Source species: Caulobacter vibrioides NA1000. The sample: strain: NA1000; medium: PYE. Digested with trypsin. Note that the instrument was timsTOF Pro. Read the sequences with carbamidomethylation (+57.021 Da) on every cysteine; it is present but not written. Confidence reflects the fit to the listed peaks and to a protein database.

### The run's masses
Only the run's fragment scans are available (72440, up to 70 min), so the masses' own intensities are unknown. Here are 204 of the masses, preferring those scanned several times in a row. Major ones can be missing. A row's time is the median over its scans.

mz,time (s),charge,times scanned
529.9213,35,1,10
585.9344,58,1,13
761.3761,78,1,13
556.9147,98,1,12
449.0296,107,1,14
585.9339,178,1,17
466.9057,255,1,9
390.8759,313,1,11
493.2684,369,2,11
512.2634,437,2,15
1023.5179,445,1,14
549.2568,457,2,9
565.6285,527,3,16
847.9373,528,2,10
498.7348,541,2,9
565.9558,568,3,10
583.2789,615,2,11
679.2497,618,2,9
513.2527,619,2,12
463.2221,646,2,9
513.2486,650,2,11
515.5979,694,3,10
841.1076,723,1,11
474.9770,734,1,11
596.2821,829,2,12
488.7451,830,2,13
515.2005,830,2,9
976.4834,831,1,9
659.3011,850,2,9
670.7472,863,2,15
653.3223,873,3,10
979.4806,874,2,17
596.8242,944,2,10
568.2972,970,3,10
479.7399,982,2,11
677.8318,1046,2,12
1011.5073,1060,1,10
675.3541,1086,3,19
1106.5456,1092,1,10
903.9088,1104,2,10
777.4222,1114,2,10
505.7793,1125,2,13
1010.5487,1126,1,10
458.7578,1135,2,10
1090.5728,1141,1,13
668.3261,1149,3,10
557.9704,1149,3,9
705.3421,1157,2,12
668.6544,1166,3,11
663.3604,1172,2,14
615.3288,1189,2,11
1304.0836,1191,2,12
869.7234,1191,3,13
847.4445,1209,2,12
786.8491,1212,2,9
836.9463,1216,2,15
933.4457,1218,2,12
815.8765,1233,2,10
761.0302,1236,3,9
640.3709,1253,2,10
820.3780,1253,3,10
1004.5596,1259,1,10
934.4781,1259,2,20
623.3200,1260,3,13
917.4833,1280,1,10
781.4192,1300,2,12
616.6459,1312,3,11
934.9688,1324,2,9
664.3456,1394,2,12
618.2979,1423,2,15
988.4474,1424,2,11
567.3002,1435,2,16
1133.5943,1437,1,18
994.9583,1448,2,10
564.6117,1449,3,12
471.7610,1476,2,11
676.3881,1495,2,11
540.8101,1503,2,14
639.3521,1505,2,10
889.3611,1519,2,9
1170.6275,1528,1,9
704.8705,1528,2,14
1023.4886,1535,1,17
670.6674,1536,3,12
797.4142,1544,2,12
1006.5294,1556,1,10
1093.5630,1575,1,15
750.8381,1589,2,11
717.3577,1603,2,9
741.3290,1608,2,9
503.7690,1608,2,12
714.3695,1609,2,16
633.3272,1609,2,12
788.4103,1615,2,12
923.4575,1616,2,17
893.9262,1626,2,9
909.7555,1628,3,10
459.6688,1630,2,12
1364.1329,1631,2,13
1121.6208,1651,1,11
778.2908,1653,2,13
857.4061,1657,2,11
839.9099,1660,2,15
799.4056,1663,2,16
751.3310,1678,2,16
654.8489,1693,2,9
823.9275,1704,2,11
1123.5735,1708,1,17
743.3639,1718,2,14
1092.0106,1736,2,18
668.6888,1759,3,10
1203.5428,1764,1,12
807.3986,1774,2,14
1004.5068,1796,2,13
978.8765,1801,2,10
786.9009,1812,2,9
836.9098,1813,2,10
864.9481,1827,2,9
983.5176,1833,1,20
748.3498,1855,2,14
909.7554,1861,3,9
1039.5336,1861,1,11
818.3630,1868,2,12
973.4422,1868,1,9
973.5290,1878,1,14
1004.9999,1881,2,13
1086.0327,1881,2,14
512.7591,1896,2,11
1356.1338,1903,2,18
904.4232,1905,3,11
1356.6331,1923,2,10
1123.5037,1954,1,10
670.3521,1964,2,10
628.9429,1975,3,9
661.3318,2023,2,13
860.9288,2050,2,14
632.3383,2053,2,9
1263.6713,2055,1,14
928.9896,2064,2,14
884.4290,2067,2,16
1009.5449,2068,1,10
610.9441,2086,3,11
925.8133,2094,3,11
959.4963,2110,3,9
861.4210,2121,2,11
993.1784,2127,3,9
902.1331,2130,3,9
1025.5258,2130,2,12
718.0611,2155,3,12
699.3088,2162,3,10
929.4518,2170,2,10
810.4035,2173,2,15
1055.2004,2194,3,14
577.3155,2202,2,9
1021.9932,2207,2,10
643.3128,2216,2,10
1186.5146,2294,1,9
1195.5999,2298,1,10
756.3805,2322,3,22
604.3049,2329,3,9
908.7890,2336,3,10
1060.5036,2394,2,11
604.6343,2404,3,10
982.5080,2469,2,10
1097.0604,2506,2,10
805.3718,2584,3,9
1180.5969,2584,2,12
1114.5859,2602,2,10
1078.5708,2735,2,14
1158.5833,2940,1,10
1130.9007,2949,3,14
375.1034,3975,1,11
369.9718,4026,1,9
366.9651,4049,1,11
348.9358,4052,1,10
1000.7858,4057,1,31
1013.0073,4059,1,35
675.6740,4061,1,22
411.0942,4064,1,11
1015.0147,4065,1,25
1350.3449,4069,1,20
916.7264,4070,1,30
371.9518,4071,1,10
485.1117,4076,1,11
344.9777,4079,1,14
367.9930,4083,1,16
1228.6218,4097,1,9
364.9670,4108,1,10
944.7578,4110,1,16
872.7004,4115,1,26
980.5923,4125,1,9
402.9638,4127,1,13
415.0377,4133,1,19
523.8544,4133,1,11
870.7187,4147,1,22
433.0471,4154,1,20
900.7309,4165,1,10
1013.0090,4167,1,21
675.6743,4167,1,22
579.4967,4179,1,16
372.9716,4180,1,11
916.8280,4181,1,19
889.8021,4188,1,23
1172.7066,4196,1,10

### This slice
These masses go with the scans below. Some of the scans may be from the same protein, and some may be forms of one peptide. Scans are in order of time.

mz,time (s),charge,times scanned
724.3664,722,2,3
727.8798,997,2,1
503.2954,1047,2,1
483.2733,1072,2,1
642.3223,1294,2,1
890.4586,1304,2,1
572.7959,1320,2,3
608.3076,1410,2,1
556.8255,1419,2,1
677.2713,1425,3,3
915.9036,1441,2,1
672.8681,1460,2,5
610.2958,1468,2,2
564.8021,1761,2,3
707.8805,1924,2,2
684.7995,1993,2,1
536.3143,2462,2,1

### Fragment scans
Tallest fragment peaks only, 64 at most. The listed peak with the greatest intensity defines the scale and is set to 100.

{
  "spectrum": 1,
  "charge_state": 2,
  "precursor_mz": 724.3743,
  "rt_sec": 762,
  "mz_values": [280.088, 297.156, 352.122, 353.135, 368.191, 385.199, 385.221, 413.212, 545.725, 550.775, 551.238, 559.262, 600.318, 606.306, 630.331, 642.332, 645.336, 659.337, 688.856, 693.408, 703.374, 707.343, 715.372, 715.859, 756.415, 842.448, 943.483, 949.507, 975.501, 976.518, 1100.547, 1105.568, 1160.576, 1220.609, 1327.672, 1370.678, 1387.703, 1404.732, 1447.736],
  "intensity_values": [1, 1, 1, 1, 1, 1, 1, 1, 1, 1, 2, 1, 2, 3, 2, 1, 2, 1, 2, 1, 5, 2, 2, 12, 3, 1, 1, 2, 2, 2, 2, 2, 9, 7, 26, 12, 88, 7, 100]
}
Best hit: RWEALFENVQR - 0.70; alternatively none of these - 0.30
Protein: Trehalose-6-phosphate synthase (B7Z12_07415, A0A258D9C8), if the peptide is right
Peak assignments: 385.22 is y3-NH3; 645.34 is y5; 715.37 is p-H2O^2+; 715.86 is p-NH3^2+; 976.52 is y8; 1105.57 is y9; 1447.74 is p

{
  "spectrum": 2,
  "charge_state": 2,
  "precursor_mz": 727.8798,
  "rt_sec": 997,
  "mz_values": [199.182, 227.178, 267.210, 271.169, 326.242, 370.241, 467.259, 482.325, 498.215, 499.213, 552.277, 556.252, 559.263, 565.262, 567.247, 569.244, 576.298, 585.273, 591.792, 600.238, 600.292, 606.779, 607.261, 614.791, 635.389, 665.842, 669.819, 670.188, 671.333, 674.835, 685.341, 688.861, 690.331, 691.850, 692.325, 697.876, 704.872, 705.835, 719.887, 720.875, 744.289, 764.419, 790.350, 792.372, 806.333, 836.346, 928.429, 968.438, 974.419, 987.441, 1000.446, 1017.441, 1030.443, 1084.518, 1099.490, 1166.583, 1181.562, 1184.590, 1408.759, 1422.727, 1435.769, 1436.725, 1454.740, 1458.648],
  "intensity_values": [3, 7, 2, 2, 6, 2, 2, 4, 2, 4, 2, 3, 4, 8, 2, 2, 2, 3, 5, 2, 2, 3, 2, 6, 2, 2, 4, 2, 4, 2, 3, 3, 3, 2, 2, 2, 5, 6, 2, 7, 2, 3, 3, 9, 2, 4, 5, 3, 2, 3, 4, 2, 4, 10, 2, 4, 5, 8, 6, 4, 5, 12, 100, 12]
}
Best hit: IIEIGHTDTSGSPK - 0.40; alternatively none of these - 0.60
Peak assignments: 199.18 is a2; 227.18 is b2; 576.30 is y6; 614.79 is y12^2+; 671.33 is y13^2+; 764.42 is b7; 792.37 is y8; 968.44 is y10-H2O; 1454.74 is p

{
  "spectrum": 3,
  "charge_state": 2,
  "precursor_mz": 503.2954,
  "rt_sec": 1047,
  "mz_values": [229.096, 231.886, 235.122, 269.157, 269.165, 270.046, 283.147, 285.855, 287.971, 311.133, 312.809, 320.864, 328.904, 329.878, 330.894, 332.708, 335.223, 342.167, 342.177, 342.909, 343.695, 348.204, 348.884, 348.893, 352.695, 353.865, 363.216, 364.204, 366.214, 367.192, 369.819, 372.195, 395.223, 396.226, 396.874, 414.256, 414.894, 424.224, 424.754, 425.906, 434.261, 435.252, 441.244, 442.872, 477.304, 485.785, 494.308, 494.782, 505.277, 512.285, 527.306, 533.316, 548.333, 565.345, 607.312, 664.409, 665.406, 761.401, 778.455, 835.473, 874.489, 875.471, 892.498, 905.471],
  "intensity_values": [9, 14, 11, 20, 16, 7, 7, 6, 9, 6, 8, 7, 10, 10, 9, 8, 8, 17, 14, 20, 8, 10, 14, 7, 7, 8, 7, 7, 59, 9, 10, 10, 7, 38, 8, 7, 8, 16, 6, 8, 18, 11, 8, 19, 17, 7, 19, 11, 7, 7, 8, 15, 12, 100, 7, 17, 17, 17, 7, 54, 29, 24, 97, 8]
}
Best hit: LGGNVAKPHI - 0.99
Protein: Uncharacterized protein (CCNA_03515, A0A0H3CCG4)
Peak assignments: 269.16 is y2; 332.71 is y6^2+; 342.18 is b4; 348.20 is y3-H2O; 363.22 is int. KPH; 366.21 is y3; 441.24 is b5; 494.31 is y4; 494.78 is p-NH3^2+; 512.29 is b6; 565.35 is y5; 664.41 is y6; 778.46 is y7; 835.47 is y8; 874.49 is b9; 875.47 is y9-NH3; 892.50 is y9

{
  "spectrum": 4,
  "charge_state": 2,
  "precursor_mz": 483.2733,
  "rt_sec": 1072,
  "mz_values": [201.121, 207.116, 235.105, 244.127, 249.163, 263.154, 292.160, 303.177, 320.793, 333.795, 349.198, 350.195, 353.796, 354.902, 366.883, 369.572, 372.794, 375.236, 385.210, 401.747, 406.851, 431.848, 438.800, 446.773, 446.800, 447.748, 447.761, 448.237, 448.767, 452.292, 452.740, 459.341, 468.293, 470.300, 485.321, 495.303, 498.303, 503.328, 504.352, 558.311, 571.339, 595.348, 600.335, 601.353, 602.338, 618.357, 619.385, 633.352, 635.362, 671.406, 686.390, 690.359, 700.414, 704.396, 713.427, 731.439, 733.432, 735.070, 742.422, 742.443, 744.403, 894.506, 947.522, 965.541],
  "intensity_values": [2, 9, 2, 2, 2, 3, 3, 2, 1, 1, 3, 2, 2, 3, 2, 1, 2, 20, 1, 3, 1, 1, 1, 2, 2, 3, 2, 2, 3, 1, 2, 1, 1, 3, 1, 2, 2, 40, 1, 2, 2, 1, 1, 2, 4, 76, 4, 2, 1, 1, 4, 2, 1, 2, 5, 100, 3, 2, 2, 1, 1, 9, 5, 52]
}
Best hit: AYLDKLSR - 0.99
Protein: Nucleoside permease nupC (CCNA_02171, A0A0H3C8D8)
Peak assignments: 201.12 is int. LS; 207.12 is a2; 235.11 is b2; 244.13 is int. DK; 375.24 is y3; 447.76 is y7^2+; 470.30 is int. LDKL; 485.32 is y4-H2O; 503.33 is y4; 600.34 is y5-H2O; 618.36 is y5; 686.39 is b6-H2O; 704.40 is b6; 713.43 is y6-H2O; 731.44 is y6; 894.51 is y7; 965.54 is p

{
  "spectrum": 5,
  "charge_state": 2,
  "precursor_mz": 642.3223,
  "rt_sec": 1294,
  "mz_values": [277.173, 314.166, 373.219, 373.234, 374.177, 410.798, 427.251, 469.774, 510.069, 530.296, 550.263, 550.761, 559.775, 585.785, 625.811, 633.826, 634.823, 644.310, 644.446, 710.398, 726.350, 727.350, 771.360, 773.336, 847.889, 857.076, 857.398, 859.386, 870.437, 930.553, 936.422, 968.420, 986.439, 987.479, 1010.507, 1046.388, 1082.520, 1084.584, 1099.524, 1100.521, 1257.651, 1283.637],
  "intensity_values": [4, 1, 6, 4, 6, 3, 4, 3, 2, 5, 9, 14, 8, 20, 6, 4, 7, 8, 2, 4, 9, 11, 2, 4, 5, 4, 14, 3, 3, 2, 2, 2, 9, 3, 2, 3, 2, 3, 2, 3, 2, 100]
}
Best hit: LALEMSEHPTR - 0.99
Protein: Magnesium and cobalt efflux protein corC-like protein (CCNA_00369, A0A0H3C5Q3)
Peak assignments: 373.22 is y3; 374.18 is int. LEM; 427.25 is b4; 550.26 is y9^2+; 585.79 is y10^2+; 726.35 is y6; 857.40 is y7; 968.42 is y8-H2O; 986.44 is y8; 1099.52 is y9; 1100.52 is y9 M+1; 1283.64 is p

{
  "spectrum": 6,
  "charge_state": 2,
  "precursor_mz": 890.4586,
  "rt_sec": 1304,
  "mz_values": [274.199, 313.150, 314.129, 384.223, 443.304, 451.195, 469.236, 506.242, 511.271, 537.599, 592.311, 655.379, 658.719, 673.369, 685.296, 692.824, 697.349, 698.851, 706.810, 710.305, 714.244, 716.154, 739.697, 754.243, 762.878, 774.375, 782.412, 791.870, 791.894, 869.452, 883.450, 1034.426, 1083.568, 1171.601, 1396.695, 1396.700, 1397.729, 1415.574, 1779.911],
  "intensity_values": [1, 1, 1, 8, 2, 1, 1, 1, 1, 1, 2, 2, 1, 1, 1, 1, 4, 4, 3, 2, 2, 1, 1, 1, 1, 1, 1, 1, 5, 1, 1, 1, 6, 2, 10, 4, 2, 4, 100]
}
Best hit: VVGQPESPGTSSPDPVVK - 0.60; alternatively none of these - 0.40
Protein: TolA protein (tolA, A0A0H3CD06), if the peptide is right
Peak assignments: 384.22 is b4; 592.31 is b6-H2O; 697.35 is b7; 698.85 is y14^2+; 762.88 is y15^2+; 1083.57 is y11; 1396.70 is y14; 1779.91 is p

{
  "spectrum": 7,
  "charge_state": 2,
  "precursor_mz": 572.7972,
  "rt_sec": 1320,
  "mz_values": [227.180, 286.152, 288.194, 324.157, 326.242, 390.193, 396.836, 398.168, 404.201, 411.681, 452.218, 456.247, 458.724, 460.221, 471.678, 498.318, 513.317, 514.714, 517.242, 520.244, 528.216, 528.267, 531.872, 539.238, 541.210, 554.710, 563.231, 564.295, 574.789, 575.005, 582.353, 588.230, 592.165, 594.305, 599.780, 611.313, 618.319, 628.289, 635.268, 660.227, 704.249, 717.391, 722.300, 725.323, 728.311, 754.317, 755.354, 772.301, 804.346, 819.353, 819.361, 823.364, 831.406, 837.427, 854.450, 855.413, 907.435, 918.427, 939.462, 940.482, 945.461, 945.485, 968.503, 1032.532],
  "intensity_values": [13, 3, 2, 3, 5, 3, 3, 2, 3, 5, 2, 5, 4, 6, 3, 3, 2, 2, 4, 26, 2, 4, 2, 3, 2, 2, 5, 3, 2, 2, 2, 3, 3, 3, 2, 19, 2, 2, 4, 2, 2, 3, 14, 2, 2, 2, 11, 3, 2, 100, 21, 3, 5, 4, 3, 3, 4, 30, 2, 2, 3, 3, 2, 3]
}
Best hit: IIVPSDPM[Oxidation]EK - 0.99
Protein: Nucleoside permease nupC (CCNA_02171, A0A0H3C8D8)
Peak assignments: 326.24 is b3; 456.25 is y4-CH4SO; 520.24 is y4; 635.27 is y5; 722.30 is y6; 755.35 is y7-CH4SO; 819.35 is y7; 918.43 is y8

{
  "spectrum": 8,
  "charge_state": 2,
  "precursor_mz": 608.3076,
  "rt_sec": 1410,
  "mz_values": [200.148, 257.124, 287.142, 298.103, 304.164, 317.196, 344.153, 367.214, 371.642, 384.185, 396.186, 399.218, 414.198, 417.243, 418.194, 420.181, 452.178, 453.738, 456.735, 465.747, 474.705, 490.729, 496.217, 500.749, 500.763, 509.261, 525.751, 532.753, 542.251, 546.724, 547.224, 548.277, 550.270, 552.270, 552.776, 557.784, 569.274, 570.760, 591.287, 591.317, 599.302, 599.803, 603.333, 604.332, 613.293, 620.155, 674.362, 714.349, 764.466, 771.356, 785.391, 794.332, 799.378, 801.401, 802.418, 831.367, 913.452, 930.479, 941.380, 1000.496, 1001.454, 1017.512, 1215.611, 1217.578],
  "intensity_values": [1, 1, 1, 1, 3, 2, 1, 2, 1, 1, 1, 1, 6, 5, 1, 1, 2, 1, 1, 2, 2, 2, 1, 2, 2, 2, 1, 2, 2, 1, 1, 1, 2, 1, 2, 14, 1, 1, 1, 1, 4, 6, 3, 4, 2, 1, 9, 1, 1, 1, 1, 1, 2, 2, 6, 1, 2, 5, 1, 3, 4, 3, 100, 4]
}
Best hit: TPSQQAWLER - 0.99
Protein: Ribosomal RNA large subunit methyltransferase E (rlmE, Q9A7V4)
Peak assignments: 304.16 is y2; 396.19 is b4-H2O; 414.20 is b4; 417.24 is y3; 456.74 is y7-H2O^2+; 465.75 is y7^2+; 500.75 is y8-NH3^2+; 509.26 is y8^2+; 542.25 is b5; 557.78 is y9^2+; 599.30 is p-H2O^2+; 599.80 is p-NH3^2+; 603.33 is y4; 613.29 is b6; 674.36 is y5; 785.39 is y6-NH3; 799.38 is b7; 802.42 is y6; 913.45 is y7-NH3; 930.48 is y7; 1000.50 is y8-NH3; 1017.51 is y8; 1215.61 is p

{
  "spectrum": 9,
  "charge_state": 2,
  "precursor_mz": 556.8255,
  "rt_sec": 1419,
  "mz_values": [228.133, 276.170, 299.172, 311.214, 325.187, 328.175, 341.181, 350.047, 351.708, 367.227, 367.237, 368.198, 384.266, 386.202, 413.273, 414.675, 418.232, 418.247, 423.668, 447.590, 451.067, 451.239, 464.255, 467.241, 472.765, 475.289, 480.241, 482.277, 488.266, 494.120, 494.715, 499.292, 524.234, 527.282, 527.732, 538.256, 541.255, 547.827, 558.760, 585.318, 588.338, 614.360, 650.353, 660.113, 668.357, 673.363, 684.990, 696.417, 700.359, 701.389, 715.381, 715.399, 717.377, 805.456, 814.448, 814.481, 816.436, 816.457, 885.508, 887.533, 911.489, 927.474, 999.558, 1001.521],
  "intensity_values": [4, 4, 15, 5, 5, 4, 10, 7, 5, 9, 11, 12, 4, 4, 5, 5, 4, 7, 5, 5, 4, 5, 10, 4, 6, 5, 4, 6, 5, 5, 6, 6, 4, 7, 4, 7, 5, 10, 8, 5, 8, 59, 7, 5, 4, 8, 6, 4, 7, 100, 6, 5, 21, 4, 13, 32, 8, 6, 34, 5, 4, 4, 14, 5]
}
Best hit: INAISPVAATR - 0.99
Protein: Short-chain alcohol dehydrogenase (CCNA_02178, A0A0H3C9R0)
Peak assignments: 228.13 is b2; 276.17 is y2; 299.17 is b3; 386.20 is int. NAIS; 418.25 is y4; 499.29 is b5; 547.83 is p-H2O^2+; 614.36 is y6; 701.39 is y7; 814.48 is y8; 885.51 is y9; 999.56 is y10
Probably co-isolated: LGQVEAELAKG/2 at m/z 557.81, with 527.28 is b5; 588.34 is y6; 717.38 is y7; 911.49 is b9; 1001.52 is y10

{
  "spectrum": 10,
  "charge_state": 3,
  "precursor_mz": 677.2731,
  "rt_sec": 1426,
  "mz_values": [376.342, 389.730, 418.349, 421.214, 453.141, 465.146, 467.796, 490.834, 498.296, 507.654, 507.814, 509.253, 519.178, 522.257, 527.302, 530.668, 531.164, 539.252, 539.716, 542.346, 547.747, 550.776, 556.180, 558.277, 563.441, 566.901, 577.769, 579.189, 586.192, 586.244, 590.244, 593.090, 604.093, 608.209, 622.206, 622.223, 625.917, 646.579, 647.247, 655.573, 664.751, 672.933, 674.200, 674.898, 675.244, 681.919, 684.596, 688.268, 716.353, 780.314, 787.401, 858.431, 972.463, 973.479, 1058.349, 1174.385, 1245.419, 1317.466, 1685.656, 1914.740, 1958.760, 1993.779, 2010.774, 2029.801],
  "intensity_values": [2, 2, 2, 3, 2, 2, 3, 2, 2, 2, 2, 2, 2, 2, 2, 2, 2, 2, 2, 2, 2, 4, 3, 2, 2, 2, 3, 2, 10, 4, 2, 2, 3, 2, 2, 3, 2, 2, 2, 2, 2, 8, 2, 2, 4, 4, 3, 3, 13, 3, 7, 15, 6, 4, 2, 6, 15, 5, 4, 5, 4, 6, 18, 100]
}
Best hit: unassigned

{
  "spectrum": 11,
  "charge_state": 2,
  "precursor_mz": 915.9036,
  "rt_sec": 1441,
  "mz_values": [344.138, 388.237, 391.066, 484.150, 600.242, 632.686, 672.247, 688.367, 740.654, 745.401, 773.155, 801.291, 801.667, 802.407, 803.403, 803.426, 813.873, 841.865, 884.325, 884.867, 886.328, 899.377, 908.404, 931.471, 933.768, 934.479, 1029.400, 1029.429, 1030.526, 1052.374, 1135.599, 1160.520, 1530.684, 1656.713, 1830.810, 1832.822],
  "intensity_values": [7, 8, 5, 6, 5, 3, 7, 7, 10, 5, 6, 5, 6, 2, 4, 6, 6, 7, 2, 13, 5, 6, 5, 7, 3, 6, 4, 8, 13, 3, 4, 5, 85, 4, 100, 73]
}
Best hit: WNPNCEVEGGSNVNVR - 0.90
Protein: TolA protein (tolA, A0A0H3CD06)
Peak assignments: 388.24 is y3; 600.24 is int. PNCEV; 672.25 is b5; 688.37 is y6; 745.40 is y7; 801.29 is b6; 802.41 is y8; 813.87 is y15-H2O^2+; 931.47 is y9; 1029.40 is b8; 1030.53 is y10; 1530.68 is y14; 1656.71 is b15; 1830.81 is p

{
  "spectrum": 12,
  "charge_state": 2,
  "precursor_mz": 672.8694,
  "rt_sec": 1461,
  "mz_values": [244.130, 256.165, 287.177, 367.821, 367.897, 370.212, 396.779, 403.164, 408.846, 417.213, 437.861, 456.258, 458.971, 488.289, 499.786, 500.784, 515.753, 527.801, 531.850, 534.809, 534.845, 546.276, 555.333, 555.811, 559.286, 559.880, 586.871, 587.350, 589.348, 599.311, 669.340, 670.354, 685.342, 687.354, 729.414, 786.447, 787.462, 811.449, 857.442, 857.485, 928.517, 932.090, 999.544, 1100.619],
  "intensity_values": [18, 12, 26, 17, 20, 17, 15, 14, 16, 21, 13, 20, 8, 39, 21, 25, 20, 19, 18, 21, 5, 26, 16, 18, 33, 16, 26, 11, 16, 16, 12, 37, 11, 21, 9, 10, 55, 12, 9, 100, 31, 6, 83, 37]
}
Best hit: LMTAAAGAAVGGAGVK - 0.99
Protein: Uncharacterized protein (CCNA_03873, A0A0H3CDE0)
Peak assignments: 244.13 is int. TAA; 417.21 is b4; 456.26 is y12-NH3^2+; 488.29 is y6; 559.29 is b6; 587.35 is y7; 669.34 is b8-H2O; 687.35 is b8; 729.41 is y9; 786.45 is y10; 857.44 is b10; 857.49 is y11; 928.52 is y12; 999.54 is y13; 1100.62 is y14

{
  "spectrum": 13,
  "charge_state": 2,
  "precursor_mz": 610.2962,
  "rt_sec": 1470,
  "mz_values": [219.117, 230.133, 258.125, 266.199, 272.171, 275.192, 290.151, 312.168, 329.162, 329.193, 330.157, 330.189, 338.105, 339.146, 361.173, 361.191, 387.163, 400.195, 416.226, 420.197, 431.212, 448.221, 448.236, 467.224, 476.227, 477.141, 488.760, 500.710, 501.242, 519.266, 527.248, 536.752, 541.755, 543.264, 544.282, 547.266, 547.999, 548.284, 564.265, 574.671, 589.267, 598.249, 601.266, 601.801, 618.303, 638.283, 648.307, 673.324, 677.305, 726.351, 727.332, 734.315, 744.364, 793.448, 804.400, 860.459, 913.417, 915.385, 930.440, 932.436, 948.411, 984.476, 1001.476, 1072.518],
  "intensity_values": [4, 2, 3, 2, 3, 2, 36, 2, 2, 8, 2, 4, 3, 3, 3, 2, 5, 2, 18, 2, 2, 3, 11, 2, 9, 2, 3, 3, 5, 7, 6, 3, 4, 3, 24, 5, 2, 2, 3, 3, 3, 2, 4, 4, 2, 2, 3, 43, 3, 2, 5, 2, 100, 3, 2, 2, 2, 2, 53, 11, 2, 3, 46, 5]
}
Best hit: FAAWAEQSGPR - 0.99
Protein: Conserved hypothetical membrane protein (CCNA_03540, A0A0H3CCH9)
Peak assignments: 258.13 is int. AW; 272.17 is y2; 290.15 is b3; 312.17 is y3-NH3; 329.16 is int. AAW; 329.19 is y3; 387.16 is int. WAE; 400.20 is int. AAWA; 416.23 is y4; 448.24 is a4; 476.23 is b4; 501.24 is y9^2+; 527.25 is y5-NH3; 536.75 is y10^2+; 544.28 is y5; 547.27 is b5; 673.32 is y6; 726.35 is y7-H2O; 727.33 is y7-NH3; 744.36 is y7; 913.42 is y8-NH3; 930.44 is y8; 948.41 is b9; 1001.48 is y9; 1072.52 is y10

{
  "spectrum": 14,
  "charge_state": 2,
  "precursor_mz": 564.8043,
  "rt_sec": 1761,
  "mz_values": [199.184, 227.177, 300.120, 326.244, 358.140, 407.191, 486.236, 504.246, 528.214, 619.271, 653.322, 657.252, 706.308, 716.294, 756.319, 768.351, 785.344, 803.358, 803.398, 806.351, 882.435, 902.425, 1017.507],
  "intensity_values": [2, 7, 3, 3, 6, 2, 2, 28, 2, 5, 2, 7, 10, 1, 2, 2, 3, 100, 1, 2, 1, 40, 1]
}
Against scan 7, this peptide measures about 15.99 Da lighter. Shared peaks include that scan's b3. Shifted by that mass: scan 7's y4 to 504.25, y5 to 619.27, y6 to 706.31, y7 to 803.36, y8 to 902.43.
Best hit: IIVPSDPMEK - 0.99
Protein: Nucleoside permease nupC (CCNA_02171, A0A0H3C8D8)
Peak assignments: 199.18 is a2; 227.18 is b2; 300.12 is int. PSD; 326.24 is b3; 358.14 is int. PME; 407.19 is y3; 486.24 is y4-H2O; 504.25 is y4; 528.21 is int. PSDPM; 619.27 is y5; 657.25 is int. PSDPME; 706.31 is y6; 785.34 is y7-H2O; 803.36 is y7; 902.43 is y8

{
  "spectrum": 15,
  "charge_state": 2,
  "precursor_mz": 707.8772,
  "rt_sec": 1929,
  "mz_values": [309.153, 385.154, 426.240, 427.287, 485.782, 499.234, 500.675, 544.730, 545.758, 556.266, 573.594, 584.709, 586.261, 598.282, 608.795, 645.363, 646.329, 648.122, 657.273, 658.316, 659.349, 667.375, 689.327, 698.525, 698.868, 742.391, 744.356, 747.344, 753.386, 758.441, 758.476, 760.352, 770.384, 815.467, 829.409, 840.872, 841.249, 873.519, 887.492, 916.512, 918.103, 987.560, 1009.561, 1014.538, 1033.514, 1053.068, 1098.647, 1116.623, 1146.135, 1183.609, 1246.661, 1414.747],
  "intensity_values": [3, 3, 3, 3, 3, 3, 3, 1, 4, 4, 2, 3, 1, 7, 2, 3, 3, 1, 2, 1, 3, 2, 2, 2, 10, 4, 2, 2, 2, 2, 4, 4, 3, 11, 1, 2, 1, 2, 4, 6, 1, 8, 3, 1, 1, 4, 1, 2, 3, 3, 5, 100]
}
Best hit: PAMGAATGLSAAALGR - 0.99
Protein: TolA protein (tolA, A0A0H3CD06)
Peak assignments: 499.23 is b6; 645.36 is y7; 659.35 is y15^2+; 698.87 is p-H2O^2+; 742.39 is a9; 758.44 is y8; 770.38 is b9; 815.47 is y9; 916.51 is y10; 987.56 is y11; 1183.61 is b14; 1246.66 is y14; 1414.75 is p

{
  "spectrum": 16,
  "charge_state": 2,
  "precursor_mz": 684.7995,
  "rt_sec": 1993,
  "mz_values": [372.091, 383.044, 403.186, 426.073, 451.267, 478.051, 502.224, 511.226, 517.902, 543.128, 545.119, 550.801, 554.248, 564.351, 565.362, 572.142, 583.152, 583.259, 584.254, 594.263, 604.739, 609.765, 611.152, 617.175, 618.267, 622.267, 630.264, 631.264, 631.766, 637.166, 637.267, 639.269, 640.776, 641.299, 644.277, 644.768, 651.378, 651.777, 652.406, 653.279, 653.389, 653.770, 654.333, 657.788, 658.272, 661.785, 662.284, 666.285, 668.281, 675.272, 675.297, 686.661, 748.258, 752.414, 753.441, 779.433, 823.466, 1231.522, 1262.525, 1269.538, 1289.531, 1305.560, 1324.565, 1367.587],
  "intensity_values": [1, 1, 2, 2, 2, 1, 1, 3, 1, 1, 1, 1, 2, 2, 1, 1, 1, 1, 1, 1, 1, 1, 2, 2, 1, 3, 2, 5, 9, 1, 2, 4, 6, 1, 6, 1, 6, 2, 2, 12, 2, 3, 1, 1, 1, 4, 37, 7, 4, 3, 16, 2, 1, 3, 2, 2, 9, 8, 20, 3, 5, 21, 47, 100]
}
Best hit: unassigned

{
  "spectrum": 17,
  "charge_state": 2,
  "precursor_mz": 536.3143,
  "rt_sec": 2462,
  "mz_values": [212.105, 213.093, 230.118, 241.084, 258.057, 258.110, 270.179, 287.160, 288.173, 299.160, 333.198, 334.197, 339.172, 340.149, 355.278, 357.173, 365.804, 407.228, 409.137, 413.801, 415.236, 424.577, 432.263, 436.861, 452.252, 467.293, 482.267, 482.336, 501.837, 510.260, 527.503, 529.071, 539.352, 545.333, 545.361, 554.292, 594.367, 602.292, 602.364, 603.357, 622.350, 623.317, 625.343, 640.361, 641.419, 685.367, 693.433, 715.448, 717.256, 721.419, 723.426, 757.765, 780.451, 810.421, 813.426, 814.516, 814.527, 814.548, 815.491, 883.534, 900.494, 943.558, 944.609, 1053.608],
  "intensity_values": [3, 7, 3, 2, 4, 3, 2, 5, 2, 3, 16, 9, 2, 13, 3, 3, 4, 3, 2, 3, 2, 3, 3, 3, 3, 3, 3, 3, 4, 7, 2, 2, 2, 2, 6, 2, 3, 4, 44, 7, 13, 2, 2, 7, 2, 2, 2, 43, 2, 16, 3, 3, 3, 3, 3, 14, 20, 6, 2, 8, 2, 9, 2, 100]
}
Best hit: QEVLGLVWK - 0.99
Protein: Nucleoside permease nupC (CCNA_02171, A0A0H3C8D8)
Peak assignments: 230.12 is a2; 241.08 is b2-NH3; 258.11 is b2; 270.18 is int. VLG; 333.20 is y2; 339.17 is b3-H2O; 340.15 is b3-NH3; 357.17 is b3; 415.24 is y3-NH3; 432.26 is y3; 452.25 is b4-H2O; 510.26 is b5-NH3; 602.36 is y5; 622.35 is b6-H2O; 640.36 is b6; 715.45 is y6; 721.42 is b7-H2O; 814.52 is y7; 943.56 is y8

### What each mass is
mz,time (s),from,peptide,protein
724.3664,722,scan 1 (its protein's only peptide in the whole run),RWEALFENVQR (uncertain),"Trehalose-6-phosphate synthase (A0A258D9C8), if the peptide is right (rests on one peptide)"
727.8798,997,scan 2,IIEIGHTDTSGSPK (only a guess),-
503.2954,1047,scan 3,LGGNVAKPHI,Uncharacterized protein (A0A0H3CCG4)
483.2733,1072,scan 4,AYLDKLSR,Nucleoside permease nupC (A0A0H3C8D8)
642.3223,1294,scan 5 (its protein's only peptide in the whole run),LALEMSEHPTR,Magnesium and cobalt efflux protein corC-like protein (A0A0H3C5Q3) (rests on one peptide)
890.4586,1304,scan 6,VVGQPESPGTSSPDPVVK (uncertain),"tolA, if the peptide is right"
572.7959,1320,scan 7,IIVPSDPM[Oxidation]EK,Nucleoside permease nupC (A0A0H3C8D8)
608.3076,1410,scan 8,TPSQQAWLER,rlmE
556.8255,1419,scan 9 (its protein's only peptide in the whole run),INAISPVAATR,Short-chain alcohol dehydrogenase (A0A0H3C9R0) (rests on one peptide)
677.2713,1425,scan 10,unassigned,-
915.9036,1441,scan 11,WNPNCEVEGGSNVNVR,tolA
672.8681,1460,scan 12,LMTAAAGAAVGGAGVK,Uncharacterized protein (A0A0H3CDE0)
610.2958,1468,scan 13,FAAWAEQSGPR,Conserved hypothetical membrane protein (A0A0H3CCH9)
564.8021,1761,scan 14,IIVPSDPMEK,Nucleoside permease nupC (A0A0H3C8D8)
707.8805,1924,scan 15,PAMGAATGLSAAALGR,tolA
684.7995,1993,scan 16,unassigned,-
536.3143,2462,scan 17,QEVLGLVWK,Nucleoside permease nupC (A0A0H3C8D8)

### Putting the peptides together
- Scans 4, 7, 14 and 17: 3 peptides of Nucleoside permease nupC (CCNA_02171, A0A0H3C8D8). These scans cover residues 168-175, 229-238 and 392-400 of its 426 residues.
- Scans 11 and 15: 2 peptides of TolA protein (tolA, A0A0H3CD06). These scans cover residues 163-178 and 187-202 of its 270 residues. Scan 6 may belong here too.